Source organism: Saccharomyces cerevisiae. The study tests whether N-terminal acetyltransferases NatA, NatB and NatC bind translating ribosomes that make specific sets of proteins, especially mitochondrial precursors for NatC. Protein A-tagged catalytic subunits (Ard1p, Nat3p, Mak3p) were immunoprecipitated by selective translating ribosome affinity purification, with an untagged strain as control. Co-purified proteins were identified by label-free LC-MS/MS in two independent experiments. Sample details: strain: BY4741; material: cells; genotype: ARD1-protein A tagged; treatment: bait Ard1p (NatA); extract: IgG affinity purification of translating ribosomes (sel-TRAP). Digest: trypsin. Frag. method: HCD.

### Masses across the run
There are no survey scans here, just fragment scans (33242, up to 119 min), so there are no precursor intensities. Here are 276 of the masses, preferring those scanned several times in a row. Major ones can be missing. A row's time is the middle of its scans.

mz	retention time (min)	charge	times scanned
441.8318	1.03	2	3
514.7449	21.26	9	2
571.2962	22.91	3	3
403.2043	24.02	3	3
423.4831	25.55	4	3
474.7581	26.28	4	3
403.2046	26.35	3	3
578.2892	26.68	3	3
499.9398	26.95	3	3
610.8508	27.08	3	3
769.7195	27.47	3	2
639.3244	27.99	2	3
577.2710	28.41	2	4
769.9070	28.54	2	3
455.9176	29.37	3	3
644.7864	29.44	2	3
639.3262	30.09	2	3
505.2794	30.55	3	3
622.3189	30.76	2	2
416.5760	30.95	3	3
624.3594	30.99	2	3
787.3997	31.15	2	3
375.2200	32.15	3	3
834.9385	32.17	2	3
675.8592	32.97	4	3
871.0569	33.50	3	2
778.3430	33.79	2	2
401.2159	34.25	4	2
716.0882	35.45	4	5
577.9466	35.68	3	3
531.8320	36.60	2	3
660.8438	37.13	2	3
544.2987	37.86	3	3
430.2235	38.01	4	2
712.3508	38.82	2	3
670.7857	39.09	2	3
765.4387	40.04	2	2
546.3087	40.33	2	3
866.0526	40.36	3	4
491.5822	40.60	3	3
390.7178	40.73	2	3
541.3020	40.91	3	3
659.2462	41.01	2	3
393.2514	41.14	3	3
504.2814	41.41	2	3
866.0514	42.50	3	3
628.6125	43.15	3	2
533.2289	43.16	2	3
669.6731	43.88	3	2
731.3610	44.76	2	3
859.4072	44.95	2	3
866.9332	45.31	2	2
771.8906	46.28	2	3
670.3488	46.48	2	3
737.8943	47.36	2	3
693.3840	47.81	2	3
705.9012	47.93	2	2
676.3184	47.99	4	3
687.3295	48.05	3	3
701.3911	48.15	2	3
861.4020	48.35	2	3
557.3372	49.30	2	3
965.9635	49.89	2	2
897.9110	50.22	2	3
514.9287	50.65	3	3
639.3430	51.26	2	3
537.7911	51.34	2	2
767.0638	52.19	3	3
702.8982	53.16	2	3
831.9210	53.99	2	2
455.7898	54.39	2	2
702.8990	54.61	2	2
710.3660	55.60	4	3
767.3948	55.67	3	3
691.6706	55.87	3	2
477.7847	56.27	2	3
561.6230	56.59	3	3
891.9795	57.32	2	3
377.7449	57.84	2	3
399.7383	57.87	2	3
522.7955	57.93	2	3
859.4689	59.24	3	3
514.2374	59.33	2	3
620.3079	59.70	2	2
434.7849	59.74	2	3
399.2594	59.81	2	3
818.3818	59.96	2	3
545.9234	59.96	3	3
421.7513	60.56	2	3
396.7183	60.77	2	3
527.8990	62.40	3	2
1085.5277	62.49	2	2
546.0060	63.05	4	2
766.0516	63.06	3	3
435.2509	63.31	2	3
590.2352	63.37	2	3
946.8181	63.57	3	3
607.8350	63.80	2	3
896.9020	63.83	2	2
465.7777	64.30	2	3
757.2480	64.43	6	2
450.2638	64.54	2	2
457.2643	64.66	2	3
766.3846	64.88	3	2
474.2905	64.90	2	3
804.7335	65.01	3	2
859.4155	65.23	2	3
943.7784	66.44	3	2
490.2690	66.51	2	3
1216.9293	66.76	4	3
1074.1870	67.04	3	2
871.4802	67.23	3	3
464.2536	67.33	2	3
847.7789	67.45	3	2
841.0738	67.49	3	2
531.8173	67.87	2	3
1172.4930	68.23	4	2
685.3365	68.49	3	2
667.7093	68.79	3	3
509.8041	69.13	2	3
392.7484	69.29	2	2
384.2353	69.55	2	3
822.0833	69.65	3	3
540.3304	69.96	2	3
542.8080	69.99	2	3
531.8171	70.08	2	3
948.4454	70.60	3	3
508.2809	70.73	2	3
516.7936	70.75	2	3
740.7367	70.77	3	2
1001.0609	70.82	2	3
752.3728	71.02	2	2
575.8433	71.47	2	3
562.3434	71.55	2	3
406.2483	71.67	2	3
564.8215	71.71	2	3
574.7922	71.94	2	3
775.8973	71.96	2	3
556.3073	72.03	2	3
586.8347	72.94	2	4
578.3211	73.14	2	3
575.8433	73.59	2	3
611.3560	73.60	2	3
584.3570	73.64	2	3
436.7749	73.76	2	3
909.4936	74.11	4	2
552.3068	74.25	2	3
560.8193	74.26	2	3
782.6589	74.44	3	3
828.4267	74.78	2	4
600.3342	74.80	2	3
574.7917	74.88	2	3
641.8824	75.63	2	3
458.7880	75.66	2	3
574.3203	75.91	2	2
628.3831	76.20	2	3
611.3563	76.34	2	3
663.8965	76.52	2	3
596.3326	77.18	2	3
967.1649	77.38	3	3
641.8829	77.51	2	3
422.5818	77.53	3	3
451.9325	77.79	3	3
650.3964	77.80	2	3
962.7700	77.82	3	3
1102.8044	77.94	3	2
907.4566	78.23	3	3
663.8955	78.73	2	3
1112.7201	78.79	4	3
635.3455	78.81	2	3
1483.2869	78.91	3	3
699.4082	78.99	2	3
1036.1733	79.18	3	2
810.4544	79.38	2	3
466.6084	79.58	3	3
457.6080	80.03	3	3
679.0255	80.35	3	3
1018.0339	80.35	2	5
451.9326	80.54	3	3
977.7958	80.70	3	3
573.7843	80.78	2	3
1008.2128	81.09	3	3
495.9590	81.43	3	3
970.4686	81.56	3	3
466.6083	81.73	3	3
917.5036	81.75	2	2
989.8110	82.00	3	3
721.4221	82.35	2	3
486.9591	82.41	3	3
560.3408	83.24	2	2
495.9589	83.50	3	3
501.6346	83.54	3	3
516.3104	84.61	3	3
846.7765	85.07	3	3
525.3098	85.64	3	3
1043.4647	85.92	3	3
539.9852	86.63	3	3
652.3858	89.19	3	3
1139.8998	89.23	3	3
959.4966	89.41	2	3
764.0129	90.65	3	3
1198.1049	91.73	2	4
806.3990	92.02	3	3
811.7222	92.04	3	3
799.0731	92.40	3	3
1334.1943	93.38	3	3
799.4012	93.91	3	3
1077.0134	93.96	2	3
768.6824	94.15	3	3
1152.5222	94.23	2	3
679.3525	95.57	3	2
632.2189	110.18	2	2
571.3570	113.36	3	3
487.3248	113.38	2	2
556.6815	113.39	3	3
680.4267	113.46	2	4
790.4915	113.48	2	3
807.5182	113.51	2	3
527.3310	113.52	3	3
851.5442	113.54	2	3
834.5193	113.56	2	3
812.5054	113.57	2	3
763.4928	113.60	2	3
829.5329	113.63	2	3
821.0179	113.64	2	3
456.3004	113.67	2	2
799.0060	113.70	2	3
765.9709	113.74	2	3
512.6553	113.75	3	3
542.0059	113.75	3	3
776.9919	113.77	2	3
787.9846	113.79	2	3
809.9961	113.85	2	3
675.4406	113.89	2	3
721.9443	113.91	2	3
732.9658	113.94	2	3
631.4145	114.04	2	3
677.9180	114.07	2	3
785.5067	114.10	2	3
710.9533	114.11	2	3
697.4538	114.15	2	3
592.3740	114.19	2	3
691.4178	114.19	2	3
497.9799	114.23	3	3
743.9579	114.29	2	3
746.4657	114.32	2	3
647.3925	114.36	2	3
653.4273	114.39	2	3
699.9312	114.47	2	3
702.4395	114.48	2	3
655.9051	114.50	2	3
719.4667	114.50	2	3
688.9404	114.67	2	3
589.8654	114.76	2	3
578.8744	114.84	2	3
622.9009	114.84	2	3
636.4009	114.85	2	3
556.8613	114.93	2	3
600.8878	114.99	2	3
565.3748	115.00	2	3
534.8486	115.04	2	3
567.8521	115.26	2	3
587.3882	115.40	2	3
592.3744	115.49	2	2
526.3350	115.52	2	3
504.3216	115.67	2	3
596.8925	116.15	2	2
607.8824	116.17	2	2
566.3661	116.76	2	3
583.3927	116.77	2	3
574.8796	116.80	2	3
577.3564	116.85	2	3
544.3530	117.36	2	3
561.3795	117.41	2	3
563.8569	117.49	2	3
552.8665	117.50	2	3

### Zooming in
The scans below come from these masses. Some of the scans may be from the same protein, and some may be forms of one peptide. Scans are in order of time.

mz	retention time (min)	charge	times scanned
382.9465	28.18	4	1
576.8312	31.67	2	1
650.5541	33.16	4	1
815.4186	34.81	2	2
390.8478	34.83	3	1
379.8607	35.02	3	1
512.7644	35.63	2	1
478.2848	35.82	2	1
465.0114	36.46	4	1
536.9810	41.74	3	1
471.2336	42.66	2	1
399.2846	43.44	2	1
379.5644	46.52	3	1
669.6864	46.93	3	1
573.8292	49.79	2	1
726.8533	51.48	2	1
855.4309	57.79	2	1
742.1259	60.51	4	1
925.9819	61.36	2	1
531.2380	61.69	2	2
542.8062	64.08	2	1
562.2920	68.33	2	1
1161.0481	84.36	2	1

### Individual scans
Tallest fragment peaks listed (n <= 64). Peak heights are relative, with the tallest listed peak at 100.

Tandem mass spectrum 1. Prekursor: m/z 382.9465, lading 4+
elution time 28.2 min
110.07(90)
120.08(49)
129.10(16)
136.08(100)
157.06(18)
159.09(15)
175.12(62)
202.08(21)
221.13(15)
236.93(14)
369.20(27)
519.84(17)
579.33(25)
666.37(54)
Identified fragments: 175.12 -> y1 +R, 369.20 -> y3 +GH, 579.33 -> y5 +PL, 666.37 -> y6 +S, 202.08 -> b2 +SN, 110.07 -> H immonium, 120.08 -> F immonium, 136.08 -> Y immonium
Leading candidate: SNYTFLHSPLGHR
Assignment confidence: probable, 90%

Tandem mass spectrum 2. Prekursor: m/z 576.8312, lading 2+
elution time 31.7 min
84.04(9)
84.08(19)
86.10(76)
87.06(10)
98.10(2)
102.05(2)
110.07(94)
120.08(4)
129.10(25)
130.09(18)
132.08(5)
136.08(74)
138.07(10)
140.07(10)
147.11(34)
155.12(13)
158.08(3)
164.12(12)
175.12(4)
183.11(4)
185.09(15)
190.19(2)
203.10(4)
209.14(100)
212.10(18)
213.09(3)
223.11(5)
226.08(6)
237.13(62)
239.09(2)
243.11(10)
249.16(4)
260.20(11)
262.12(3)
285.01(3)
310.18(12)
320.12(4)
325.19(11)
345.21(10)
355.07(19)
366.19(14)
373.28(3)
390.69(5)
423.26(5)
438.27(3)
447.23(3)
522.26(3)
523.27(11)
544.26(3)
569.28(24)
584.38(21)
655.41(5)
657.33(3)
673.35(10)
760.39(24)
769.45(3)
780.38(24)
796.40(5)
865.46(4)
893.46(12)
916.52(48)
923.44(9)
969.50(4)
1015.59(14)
Identified fragments: 147.11 -> y1 +K, 260.20 -> y2 +L, 373.28 -> y3 +I, 584.38 -> y5 +PN, 655.41 -> y6 +A, 769.45 -> y7 +N, 916.52 -> y8 +F, 1015.59 -> y9 +V, 237.13 -> b2 +HV, 569.28 -> b5 +FNA, 780.38 -> b7 +PN, 390.69 -> b7^2, 893.46 -> b8 +I, 447.23 -> b8^2, 129.10 -> y1-18, 130.09 -> y1-17, 366.19 -> b3-18, 209.14 -> a2, 865.46 -> a8, 212.10 -> int(PN), 262.12 -> int(FN), 325.19 -> int(PNI), 438.27 -> int(PNIL), 84.08 -> K-17 immonium, 86.10 -> L/I immonium, 87.06 -> N immonium, 110.07 -> H immonium, 120.08 -> F immonium
Leading candidate: HVFNAPNILK
Assignment confidence: secure, 99%

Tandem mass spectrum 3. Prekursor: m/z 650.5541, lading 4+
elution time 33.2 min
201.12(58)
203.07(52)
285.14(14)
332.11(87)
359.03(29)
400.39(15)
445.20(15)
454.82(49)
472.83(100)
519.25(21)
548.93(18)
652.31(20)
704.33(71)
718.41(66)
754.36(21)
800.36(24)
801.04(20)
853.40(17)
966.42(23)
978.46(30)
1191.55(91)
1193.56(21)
Identified fragments: 519.25 -> y5, 704.33 -> y7 +GQ, 966.42 -> y9 +FD, 1191.55 -> y11 +PQ, 754.36 -> y14^2 +STK, 548.93 -> y15^3 +H, 652.31 -> y17^3 +YF, 800.36 -> y21^3, 201.12 -> b2 +TV, 445.20 -> y4-17, 203.07 -> int(SD), 332.11 -> int(SDE)
Leading candidate: TVSDEIYFHSTKPQFDGQGSAER
Assignment confidence: probable, 90%

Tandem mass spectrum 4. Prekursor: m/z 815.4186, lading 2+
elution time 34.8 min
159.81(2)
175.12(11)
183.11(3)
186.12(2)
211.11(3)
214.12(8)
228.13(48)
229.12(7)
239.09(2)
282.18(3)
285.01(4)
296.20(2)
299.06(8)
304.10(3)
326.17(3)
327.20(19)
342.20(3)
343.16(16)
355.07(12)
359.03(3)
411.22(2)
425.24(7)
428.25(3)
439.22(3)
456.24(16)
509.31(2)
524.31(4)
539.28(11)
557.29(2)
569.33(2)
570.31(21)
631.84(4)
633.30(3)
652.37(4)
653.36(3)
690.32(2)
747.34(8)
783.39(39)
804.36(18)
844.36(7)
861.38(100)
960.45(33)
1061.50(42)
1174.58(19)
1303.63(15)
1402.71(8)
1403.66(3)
Identified fragments: 175.12 -> y1 +R, 633.30 -> y5, 690.32 -> y6 +G, 747.34 -> y7 +G, 804.36 -> y8 +G, 861.38 -> y9 +G, 960.45 -> y10 +V, 1061.50 -> y11 +T, 1174.58 -> y12 +L, 1303.63 -> y13 +E, 1402.71 -> y14 +V, 228.13 -> b2 +IN, 327.20 -> b3 +V, 456.24 -> b4 +E, 569.33 -> b5 +L, 844.36 -> y9-17, 211.11 -> b2-17, 439.22 -> b4-17, 652.37 -> b6-18, 653.36 -> b6-17, 428.25 -> a4, 186.12 -> int(NV-28), 214.12 -> int(NV), 229.12 -> int(VE), 342.20 -> int(VEL), 343.16 -> int(NVE)
Leading candidate: INVELTVGGGGNSQER
Assignment confidence: probable, 90%

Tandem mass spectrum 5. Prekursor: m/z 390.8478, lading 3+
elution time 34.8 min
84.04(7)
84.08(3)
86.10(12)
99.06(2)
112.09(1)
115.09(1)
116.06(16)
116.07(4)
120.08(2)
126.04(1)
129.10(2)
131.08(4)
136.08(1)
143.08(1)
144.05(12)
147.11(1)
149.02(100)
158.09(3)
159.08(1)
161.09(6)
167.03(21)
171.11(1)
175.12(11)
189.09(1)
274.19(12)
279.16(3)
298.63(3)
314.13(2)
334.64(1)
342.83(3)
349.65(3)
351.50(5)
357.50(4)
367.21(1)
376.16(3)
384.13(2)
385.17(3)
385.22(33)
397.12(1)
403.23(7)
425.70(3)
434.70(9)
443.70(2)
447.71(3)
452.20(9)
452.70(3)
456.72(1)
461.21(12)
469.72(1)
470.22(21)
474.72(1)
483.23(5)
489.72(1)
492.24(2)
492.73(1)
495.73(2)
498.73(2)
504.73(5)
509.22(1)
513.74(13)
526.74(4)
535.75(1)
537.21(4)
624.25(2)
Identified fragments: nothing assigned
Leading candidate: unassigned

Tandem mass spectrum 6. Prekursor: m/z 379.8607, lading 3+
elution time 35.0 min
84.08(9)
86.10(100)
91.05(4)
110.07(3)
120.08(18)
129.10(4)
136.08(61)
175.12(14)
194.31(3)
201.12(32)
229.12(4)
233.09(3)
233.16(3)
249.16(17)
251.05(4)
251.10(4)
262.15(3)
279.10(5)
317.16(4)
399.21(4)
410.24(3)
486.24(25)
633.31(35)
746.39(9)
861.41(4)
Identified fragments: 175.12 -> y1 +R, 262.15 -> y2 +S, 399.21 -> y3 +H, 486.24 -> y4 +S, 633.31 -> y5 +F, 317.16 -> y5^2, 746.39 -> y6 +I, 861.41 -> y7 +D, 249.16 -> a2, 201.12 -> int(DI-28), 229.12 -> int(DI), 251.10 -> int(YD-28), 279.10 -> int(YD), 86.10 -> L/I immonium, 110.07 -> H immonium, 120.08 -> F immonium, 136.08 -> Y immonium
Leading candidate: LYDIFSHSR
Assignment confidence: secure, 99%

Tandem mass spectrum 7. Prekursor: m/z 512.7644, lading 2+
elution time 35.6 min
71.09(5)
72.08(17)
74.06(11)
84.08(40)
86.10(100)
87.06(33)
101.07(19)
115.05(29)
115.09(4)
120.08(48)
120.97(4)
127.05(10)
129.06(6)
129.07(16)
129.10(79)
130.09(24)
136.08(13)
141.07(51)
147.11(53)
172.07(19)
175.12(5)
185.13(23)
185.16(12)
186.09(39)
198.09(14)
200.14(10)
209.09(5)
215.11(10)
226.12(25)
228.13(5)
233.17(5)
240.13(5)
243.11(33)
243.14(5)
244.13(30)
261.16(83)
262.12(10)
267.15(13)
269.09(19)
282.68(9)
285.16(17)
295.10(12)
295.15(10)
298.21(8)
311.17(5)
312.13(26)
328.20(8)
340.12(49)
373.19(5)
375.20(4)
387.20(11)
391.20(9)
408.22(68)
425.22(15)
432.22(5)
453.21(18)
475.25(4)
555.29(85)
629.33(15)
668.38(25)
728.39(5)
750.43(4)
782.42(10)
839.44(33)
Identified fragments: 147.11 -> y1 +K, 261.16 -> y2 +N, 408.22 -> y3 +F, 555.29 -> y4 +F, 668.38 -> y5 +I, 782.42 -> y6 +N, 839.44 -> y7 +G, 115.05 -> b2 +GG, 186.09 -> b3 +A, 243.11 -> b4 +G, 129.10 -> y1-18, 130.09 -> y1-17, 243.14 -> y2-18, 244.13 -> y2-17, 391.20 -> y3-17, 340.12 -> b5-17, 453.21 -> b6-17, 87.06 -> a2, 215.11 -> a4, 101.07 -> int(GA-28), 129.07 -> int(GA), 172.07 -> int(GN), 200.14 -> int(NI-28), 228.13 -> int(NI), 262.12 -> int(FN), 267.15 -> int(FF-28), 285.16 -> int(GNI), 295.15 -> int(FF), 375.20 -> int(NIF), 432.22 -> int(GNIF), 84.08 -> K-17 immonium, 86.10 -> L/I immonium, 120.08 -> F immonium
Leading candidate: GGAGNIFFNK
Assignment confidence: secure, 99%

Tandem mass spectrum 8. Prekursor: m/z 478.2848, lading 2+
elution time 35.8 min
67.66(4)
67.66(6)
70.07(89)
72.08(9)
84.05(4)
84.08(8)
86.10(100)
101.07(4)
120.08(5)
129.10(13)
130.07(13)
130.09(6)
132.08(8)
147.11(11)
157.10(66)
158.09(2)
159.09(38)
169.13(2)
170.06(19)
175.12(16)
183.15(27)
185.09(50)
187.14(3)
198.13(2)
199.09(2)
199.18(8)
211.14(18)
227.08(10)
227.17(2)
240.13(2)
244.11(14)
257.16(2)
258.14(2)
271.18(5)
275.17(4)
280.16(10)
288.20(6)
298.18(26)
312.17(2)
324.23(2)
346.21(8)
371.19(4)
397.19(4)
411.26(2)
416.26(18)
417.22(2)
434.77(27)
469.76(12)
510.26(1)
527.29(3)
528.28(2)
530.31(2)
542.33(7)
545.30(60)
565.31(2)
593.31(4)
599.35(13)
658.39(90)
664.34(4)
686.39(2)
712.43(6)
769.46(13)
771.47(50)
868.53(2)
Identified fragments: 175.12 -> y1 +R, 288.20 -> y2 +L, 416.26 -> y3 +Q, 545.30 -> y4 +E, 658.39 -> y5 +L, 771.47 -> y6 +L, 868.53 -> y7 +P, 434.77 -> y7^2, 185.09 -> b2 +SP, 298.18 -> b3 +L, 411.26 -> b4 +L, 158.09 -> y1-17, 271.18 -> y2-17, 527.29 -> y4-18, 528.28 -> y4-17, 280.16 -> b3-18, 157.10 -> a2, 183.15 -> int(PL-28), 199.18 -> int(LL-28), 211.14 -> int(PL), 227.17 -> int(LL), 324.23 -> int(PLL), 371.19 -> int(LEQ), 70.07 -> P immonium, 84.05 -> E-18 immonium, 86.10 -> L/I immonium, 101.07 -> Q immonium
Leading candidate: SPLLEQLR
Assignment confidence: probable, 90%

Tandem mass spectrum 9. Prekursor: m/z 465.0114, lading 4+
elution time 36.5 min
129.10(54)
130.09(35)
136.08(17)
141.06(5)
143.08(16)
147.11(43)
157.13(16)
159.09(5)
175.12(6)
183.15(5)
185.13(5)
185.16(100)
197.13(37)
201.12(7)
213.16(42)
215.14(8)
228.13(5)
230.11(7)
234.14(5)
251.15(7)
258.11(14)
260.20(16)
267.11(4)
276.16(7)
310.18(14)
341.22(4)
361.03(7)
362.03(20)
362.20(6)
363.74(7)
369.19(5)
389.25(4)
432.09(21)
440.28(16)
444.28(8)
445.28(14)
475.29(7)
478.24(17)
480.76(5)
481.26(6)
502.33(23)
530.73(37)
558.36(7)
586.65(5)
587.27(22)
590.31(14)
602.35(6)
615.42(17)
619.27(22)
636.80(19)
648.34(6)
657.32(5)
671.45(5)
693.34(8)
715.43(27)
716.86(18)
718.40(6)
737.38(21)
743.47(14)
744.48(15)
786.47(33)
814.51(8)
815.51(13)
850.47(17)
Identified fragments: 147.11 -> y1 +K, 260.20 -> y2 +L, 715.43 -> y6, 786.47 -> y7 +A, 648.34 -> y11^2, 716.86 -> y12^2 +H, 478.24 -> y12^3, 586.65 -> y15^3 +IVI, 213.16 -> b2 +VI, 129.10 -> y1-18, 130.09 -> y1-17, 185.16 -> a2
Leading candidate: VIVIHENEHANLDLLK
Assignment confidence: secure, 99%

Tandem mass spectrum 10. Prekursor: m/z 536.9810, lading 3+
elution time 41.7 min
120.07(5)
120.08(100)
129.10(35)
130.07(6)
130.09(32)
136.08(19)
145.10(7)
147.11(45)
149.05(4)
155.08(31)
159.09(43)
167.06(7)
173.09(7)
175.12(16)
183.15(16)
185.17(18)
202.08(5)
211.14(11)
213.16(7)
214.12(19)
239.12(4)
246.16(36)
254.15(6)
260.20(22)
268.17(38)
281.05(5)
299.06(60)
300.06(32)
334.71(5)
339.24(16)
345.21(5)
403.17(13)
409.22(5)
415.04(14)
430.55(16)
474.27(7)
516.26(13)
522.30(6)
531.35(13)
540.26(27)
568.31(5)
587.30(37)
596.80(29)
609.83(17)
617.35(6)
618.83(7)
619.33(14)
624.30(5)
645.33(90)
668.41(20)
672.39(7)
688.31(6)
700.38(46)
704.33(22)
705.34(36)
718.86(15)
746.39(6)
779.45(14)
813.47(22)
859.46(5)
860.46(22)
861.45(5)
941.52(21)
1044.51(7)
Identified fragments: 147.11 -> y1 +K, 260.20 -> y2 +L, 531.35 -> y5 +GTL, 668.41 -> y6 +H, 334.71 -> y6^2, 403.17 -> b3 +RMD, 516.26 -> b4 +I, 587.30 -> b5 +A, 700.38 -> b6 +L, 813.47 -> b7 +L, 941.52 -> b8 +Q, 568.31 -> b10^2 +HG, 618.83 -> b11^2 +T, 129.10 -> y1-18, 130.09 -> y1-17, 779.45 -> y7-17, 609.83 -> b11-18^2, 672.39 -> a6, 409.22 -> int(HGTL)
Leading candidate: RMDIALLQHGTLLK
Assignment confidence: secure, 99%

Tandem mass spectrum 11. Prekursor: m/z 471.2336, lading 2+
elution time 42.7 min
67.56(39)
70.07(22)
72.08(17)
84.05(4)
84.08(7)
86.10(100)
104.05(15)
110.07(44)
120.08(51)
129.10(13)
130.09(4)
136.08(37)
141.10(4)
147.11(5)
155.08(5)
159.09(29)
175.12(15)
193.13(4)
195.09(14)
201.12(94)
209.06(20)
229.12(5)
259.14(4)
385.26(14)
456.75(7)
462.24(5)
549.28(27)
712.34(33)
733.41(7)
Identified fragments: nothing assigned
Leading candidate: no confident match

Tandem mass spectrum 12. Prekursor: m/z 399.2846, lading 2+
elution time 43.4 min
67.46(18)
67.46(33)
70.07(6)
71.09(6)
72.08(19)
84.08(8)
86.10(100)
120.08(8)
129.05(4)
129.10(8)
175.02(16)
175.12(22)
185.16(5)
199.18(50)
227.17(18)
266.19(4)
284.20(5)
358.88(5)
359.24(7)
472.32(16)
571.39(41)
Identified fragments: 175.12 -> y1 +R, 359.24 -> y3 +AI, 472.32 -> y4 +I, 571.39 -> y5 +V, 227.17 -> b2 +LI, 199.18 -> a2, 284.20 -> int(VIA), 72.08 -> V immonium, 86.10 -> L/I immonium
Leading candidate: LIVIAIR
Assignment confidence: probable, 95%

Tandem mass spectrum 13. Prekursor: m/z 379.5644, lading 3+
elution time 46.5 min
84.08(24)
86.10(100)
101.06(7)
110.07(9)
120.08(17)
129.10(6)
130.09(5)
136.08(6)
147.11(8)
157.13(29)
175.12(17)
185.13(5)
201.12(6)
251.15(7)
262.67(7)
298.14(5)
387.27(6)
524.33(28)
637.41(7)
Identified fragments: 175.12 -> y1 +R, 387.27 -> y3 +IV, 524.33 -> y4 +H, 262.67 -> y4^2, 637.41 -> y5 +L, 185.13 -> b2 +AL, 157.13 -> a2, 201.12 -> int(SI), 251.15 -> int(LH), 86.10 -> L/I immonium, 110.07 -> H immonium
Leading candidate: ALDSILHIVR
Assignment confidence: secure, 99%

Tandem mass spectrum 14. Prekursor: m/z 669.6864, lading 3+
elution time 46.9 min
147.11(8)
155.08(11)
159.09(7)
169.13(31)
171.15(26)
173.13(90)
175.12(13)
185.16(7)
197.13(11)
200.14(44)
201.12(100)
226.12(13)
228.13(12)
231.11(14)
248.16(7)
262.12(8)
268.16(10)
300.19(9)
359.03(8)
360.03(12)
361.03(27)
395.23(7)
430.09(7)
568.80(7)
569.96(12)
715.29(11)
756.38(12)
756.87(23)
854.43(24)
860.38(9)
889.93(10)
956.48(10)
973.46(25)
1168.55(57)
Identified fragments: 147.11 -> y1 +K, 248.16 -> y2 +T, 395.23 -> y3 +F, 756.38 -> y6 +VFD, 956.48 -> y8 +AE, 1168.55 -> y10 +PD, 854.43 -> y15^2, 569.96 -> y15^3, 201.12 -> b2 +TV, 300.19 -> b3 +V, 173.13 -> a2, 169.13 -> int(VP-28), 197.13 -> int(VP)
Leading candidate: TVVPVTNKPDAEVFDFTK
Assignment confidence: probable, 90%

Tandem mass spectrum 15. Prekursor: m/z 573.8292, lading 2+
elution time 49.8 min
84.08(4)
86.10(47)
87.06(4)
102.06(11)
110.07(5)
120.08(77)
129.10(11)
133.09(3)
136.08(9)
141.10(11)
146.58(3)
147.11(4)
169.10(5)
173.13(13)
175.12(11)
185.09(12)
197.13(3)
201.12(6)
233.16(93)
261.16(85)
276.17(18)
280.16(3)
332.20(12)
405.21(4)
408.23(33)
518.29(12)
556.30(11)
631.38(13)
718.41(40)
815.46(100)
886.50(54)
Identified fragments: 175.12 -> y1 +R, 276.17 -> y2 +T, 405.21 -> y3 +E, 518.29 -> y4 +L, 631.38 -> y5 +I, 718.41 -> y6 +S, 815.46 -> y7 +P, 408.23 -> y7^2, 886.50 -> y8 +A, 261.16 -> b2 +FL, 332.20 -> b3 +A, 233.16 -> a2, 141.10 -> int(AP-28), 169.10 -> int(AP), 173.13 -> int(SI-28), 185.09 -> int(PS), 201.12 -> int(SI), 86.10 -> L/I immonium, 102.06 -> E immonium, 120.08 -> F immonium
Leading candidate: FLAPSILETR
Assignment confidence: secure, 99%

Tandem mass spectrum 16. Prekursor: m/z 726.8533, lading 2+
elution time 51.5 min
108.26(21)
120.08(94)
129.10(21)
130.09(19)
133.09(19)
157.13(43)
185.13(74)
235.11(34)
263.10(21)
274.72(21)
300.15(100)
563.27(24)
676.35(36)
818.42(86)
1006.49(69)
Identified fragments: 563.27 -> y5, 676.35 -> y6 +L, 818.42 -> y8 +AA, 1006.49 -> y10 +GM, 185.13 -> b2 +IA, 300.15 -> b3 +D, 129.10 -> y1-18, 130.09 -> y1-17, 157.13 -> a2, 235.11 -> int(DF-28), 263.10 -> int(DF), 120.08 -> F immonium
Leading candidate: IADFGMAALETEGK
Assignment confidence: probable, 90%

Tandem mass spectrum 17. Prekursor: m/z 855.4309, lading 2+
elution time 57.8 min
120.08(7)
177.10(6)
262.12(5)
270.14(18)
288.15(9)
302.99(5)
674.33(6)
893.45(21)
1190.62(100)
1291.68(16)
Identified fragments: 893.45 -> y8, 1190.62 -> y11 +PSL, 1291.68 -> y12 +T, 288.15 -> b3 +SSL, 270.14 -> b3-18
Leading candidate: SSLMTPSLSSVMSQVR
Assignment confidence: probable, 90%

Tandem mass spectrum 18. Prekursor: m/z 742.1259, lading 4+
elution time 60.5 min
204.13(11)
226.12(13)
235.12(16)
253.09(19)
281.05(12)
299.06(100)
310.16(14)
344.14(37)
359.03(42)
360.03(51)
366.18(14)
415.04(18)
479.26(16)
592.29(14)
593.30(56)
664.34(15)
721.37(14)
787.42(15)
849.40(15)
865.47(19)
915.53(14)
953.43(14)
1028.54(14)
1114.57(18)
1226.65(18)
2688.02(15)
Identified fragments: 204.13 -> y2 +GK, 1226.65 -> y11, 787.42 -> y14^2 +PHL, 253.09 -> b2 +HD, 366.18 -> b3 +I, 479.26 -> b4 +I, 593.30 -> b5 +N, 664.34 -> b6 +A, 721.37 -> b7 +G, 1114.57 -> y20-17^2
Leading candidate: HDIINAGNQSEVNPHLIFDNFTTALGK
Assignment confidence: probable, 90%

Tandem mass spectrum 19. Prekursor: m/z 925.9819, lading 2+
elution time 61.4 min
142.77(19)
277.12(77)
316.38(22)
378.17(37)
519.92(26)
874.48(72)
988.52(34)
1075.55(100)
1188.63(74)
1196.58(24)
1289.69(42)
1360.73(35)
Identified fragments: 874.48 -> y7, 988.52 -> y8 +N, 1075.55 -> y9 +S, 1188.63 -> y10 +L, 1289.69 -> y11 +T, 1360.73 -> y12 +A, 277.12 -> b2 +FE, 378.17 -> b3 +T
Leading candidate: FETLATLSNPLQYTPR
Assignment confidence: secure, 99%

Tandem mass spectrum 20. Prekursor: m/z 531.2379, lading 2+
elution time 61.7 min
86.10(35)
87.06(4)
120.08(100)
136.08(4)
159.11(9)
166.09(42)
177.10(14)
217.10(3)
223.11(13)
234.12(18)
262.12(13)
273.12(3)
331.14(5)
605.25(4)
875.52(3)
Identified fragments: 166.09 -> y1 +F, 223.11 -> y2 +G, 262.12 -> b2 +NF, 331.14 -> b3-18, 87.06 -> a1, 234.12 -> a2, 273.12 -> int(TGN), 120.08 -> F immonium
Leading candidate: NFSATGNFGF
Assignment confidence: favoured, 70%

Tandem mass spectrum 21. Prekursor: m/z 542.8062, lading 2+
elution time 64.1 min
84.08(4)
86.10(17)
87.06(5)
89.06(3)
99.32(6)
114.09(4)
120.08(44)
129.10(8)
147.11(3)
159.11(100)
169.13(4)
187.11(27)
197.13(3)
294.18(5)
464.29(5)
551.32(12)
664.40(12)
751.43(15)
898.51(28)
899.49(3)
Identified fragments: 147.11 -> y1 +K, 294.18 -> y2 +F, 464.29 -> y4 +GL, 551.32 -> y5 +S, 664.40 -> y6 +L, 751.43 -> y7 +S, 898.51 -> y8 +F, 187.11 -> b2 +SV, 129.10 -> y1-18, 159.11 -> a2, 84.08 -> K-17 immonium, 86.10 -> L/I immonium, 120.08 -> F immonium
Leading candidate: SVFSLSGLFK
Assignment confidence: secure, 99%

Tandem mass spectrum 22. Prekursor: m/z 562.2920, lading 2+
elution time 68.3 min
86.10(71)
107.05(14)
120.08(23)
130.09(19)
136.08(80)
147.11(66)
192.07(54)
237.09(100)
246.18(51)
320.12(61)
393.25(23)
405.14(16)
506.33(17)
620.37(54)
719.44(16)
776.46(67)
Identified fragments: 147.11 -> y1 +K, 246.18 -> y2 +V, 393.25 -> y3 +F, 506.33 -> y4 +L, 620.37 -> y5 +N, 130.09 -> y1-17, 86.10 -> L/I immonium, 120.08 -> F immonium
Leading candidate: [Acetyl]-M[Oxidation]GVSANLFVK
Assignment confidence: favoured, 80%

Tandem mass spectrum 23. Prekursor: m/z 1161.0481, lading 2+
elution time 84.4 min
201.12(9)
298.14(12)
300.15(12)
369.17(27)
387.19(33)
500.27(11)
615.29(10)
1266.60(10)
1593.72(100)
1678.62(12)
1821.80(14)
Identified fragments: 1266.60 -> y10, 1593.72 -> y13 +PDD, 1821.80 -> y15 +DL, 387.19 -> b4, 500.27 -> b5 +L, 615.29 -> b6 +D, 298.14 -> b3-18, 369.17 -> b4-18, 201.12 -> a2, 300.15 -> int(ALD)
Leading candidate: DLSALDLPDDAEEWSYVLNR
Assignment confidence: probable, 90%

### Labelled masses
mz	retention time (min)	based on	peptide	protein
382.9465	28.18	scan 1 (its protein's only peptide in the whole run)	SNYTFLHSPLGHR	STE5 (rests on one peptide)
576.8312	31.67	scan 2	HVFNAPNILK	HAL5
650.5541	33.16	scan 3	TVSDEIYFHSTKPQFDGQGSAER	GIS3
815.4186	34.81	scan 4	INVELTVGGGGNSQER	NOP6
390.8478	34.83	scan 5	unknown	-
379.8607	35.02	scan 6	LYDIFSHSR	HEH2
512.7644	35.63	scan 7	GGAGNIFFNK	PAR32
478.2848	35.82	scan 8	SPLLEQLR	PUF3
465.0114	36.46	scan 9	VIVIHENEHANLDLLK	GCD10
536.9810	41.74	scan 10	RMDIALLQHGTLLK	NOP6
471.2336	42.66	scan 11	unknown	-
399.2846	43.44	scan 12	LIVIAIR	PUF3
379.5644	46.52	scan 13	ALDSILHIVR	POL5
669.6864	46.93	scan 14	TVVPVTNKPDAEVFDFTK	AMD1
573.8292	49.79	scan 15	FLAPSILETR	GCD10
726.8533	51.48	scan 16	IADFGMAALETEGK	GIN4
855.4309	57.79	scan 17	SSLMTPSLSSVMSQVR	GIS3
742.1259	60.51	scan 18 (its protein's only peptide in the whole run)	HDIINAGNQSEVNPHLIFDNFTTALGK	IMP4 (rests on one peptide)
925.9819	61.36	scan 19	FETLATLSNPLQYTPR	RAI1
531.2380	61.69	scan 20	NFSATGNFGF (uncertain)	RPL11A (or a close relative), if the peptide is right
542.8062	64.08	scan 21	SVFSLSGLFK	HAL5
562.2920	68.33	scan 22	[Acetyl]-M[Oxidation]GVSANLFVK (uncertain)	RAI1, if the peptide is right
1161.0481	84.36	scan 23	DLSALDLPDDAEEWSYVLNR	POL5

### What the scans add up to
- Scans 2 and 21: 2 peptides of Serine/threonine-protein kinase HAL5 (HAL5, P38970). These scans cover residues 353-362 and 596-605 of its 855 residues.
- Scans 3 and 17: 2 peptides of Protein GIS3 (GIS3, Q12418). These scans cover residues 73-95 and 125-140 of its 502 residues.
- Scans 4 and 10: 2 peptides of Nucleolar protein 6 (NOP6, Q07623). These scans cover residues 131-144 and 148-163 of its 225 residues.
- Scans 8 and 12: 2 peptides of mRNA-binding protein PUF3 (PUF3, Q07807). These scans cover residues 515-522 and 841-847 of its 879 residues.
- Scans 9 and 15: 2 peptides of tRNA (adenine(58)-N(1))-methyltransferase non-catalytic subunit TRM6 (GCD10, P41814). These scans cover residues 268-283 and 409-418 of its 478 residues.
- Scans 13 and 23: 2 peptides of rDNA transcriptional regulator POL5 (POL5, P39985). These scans cover residues 31-50 and 479-488 of its 1022 residues.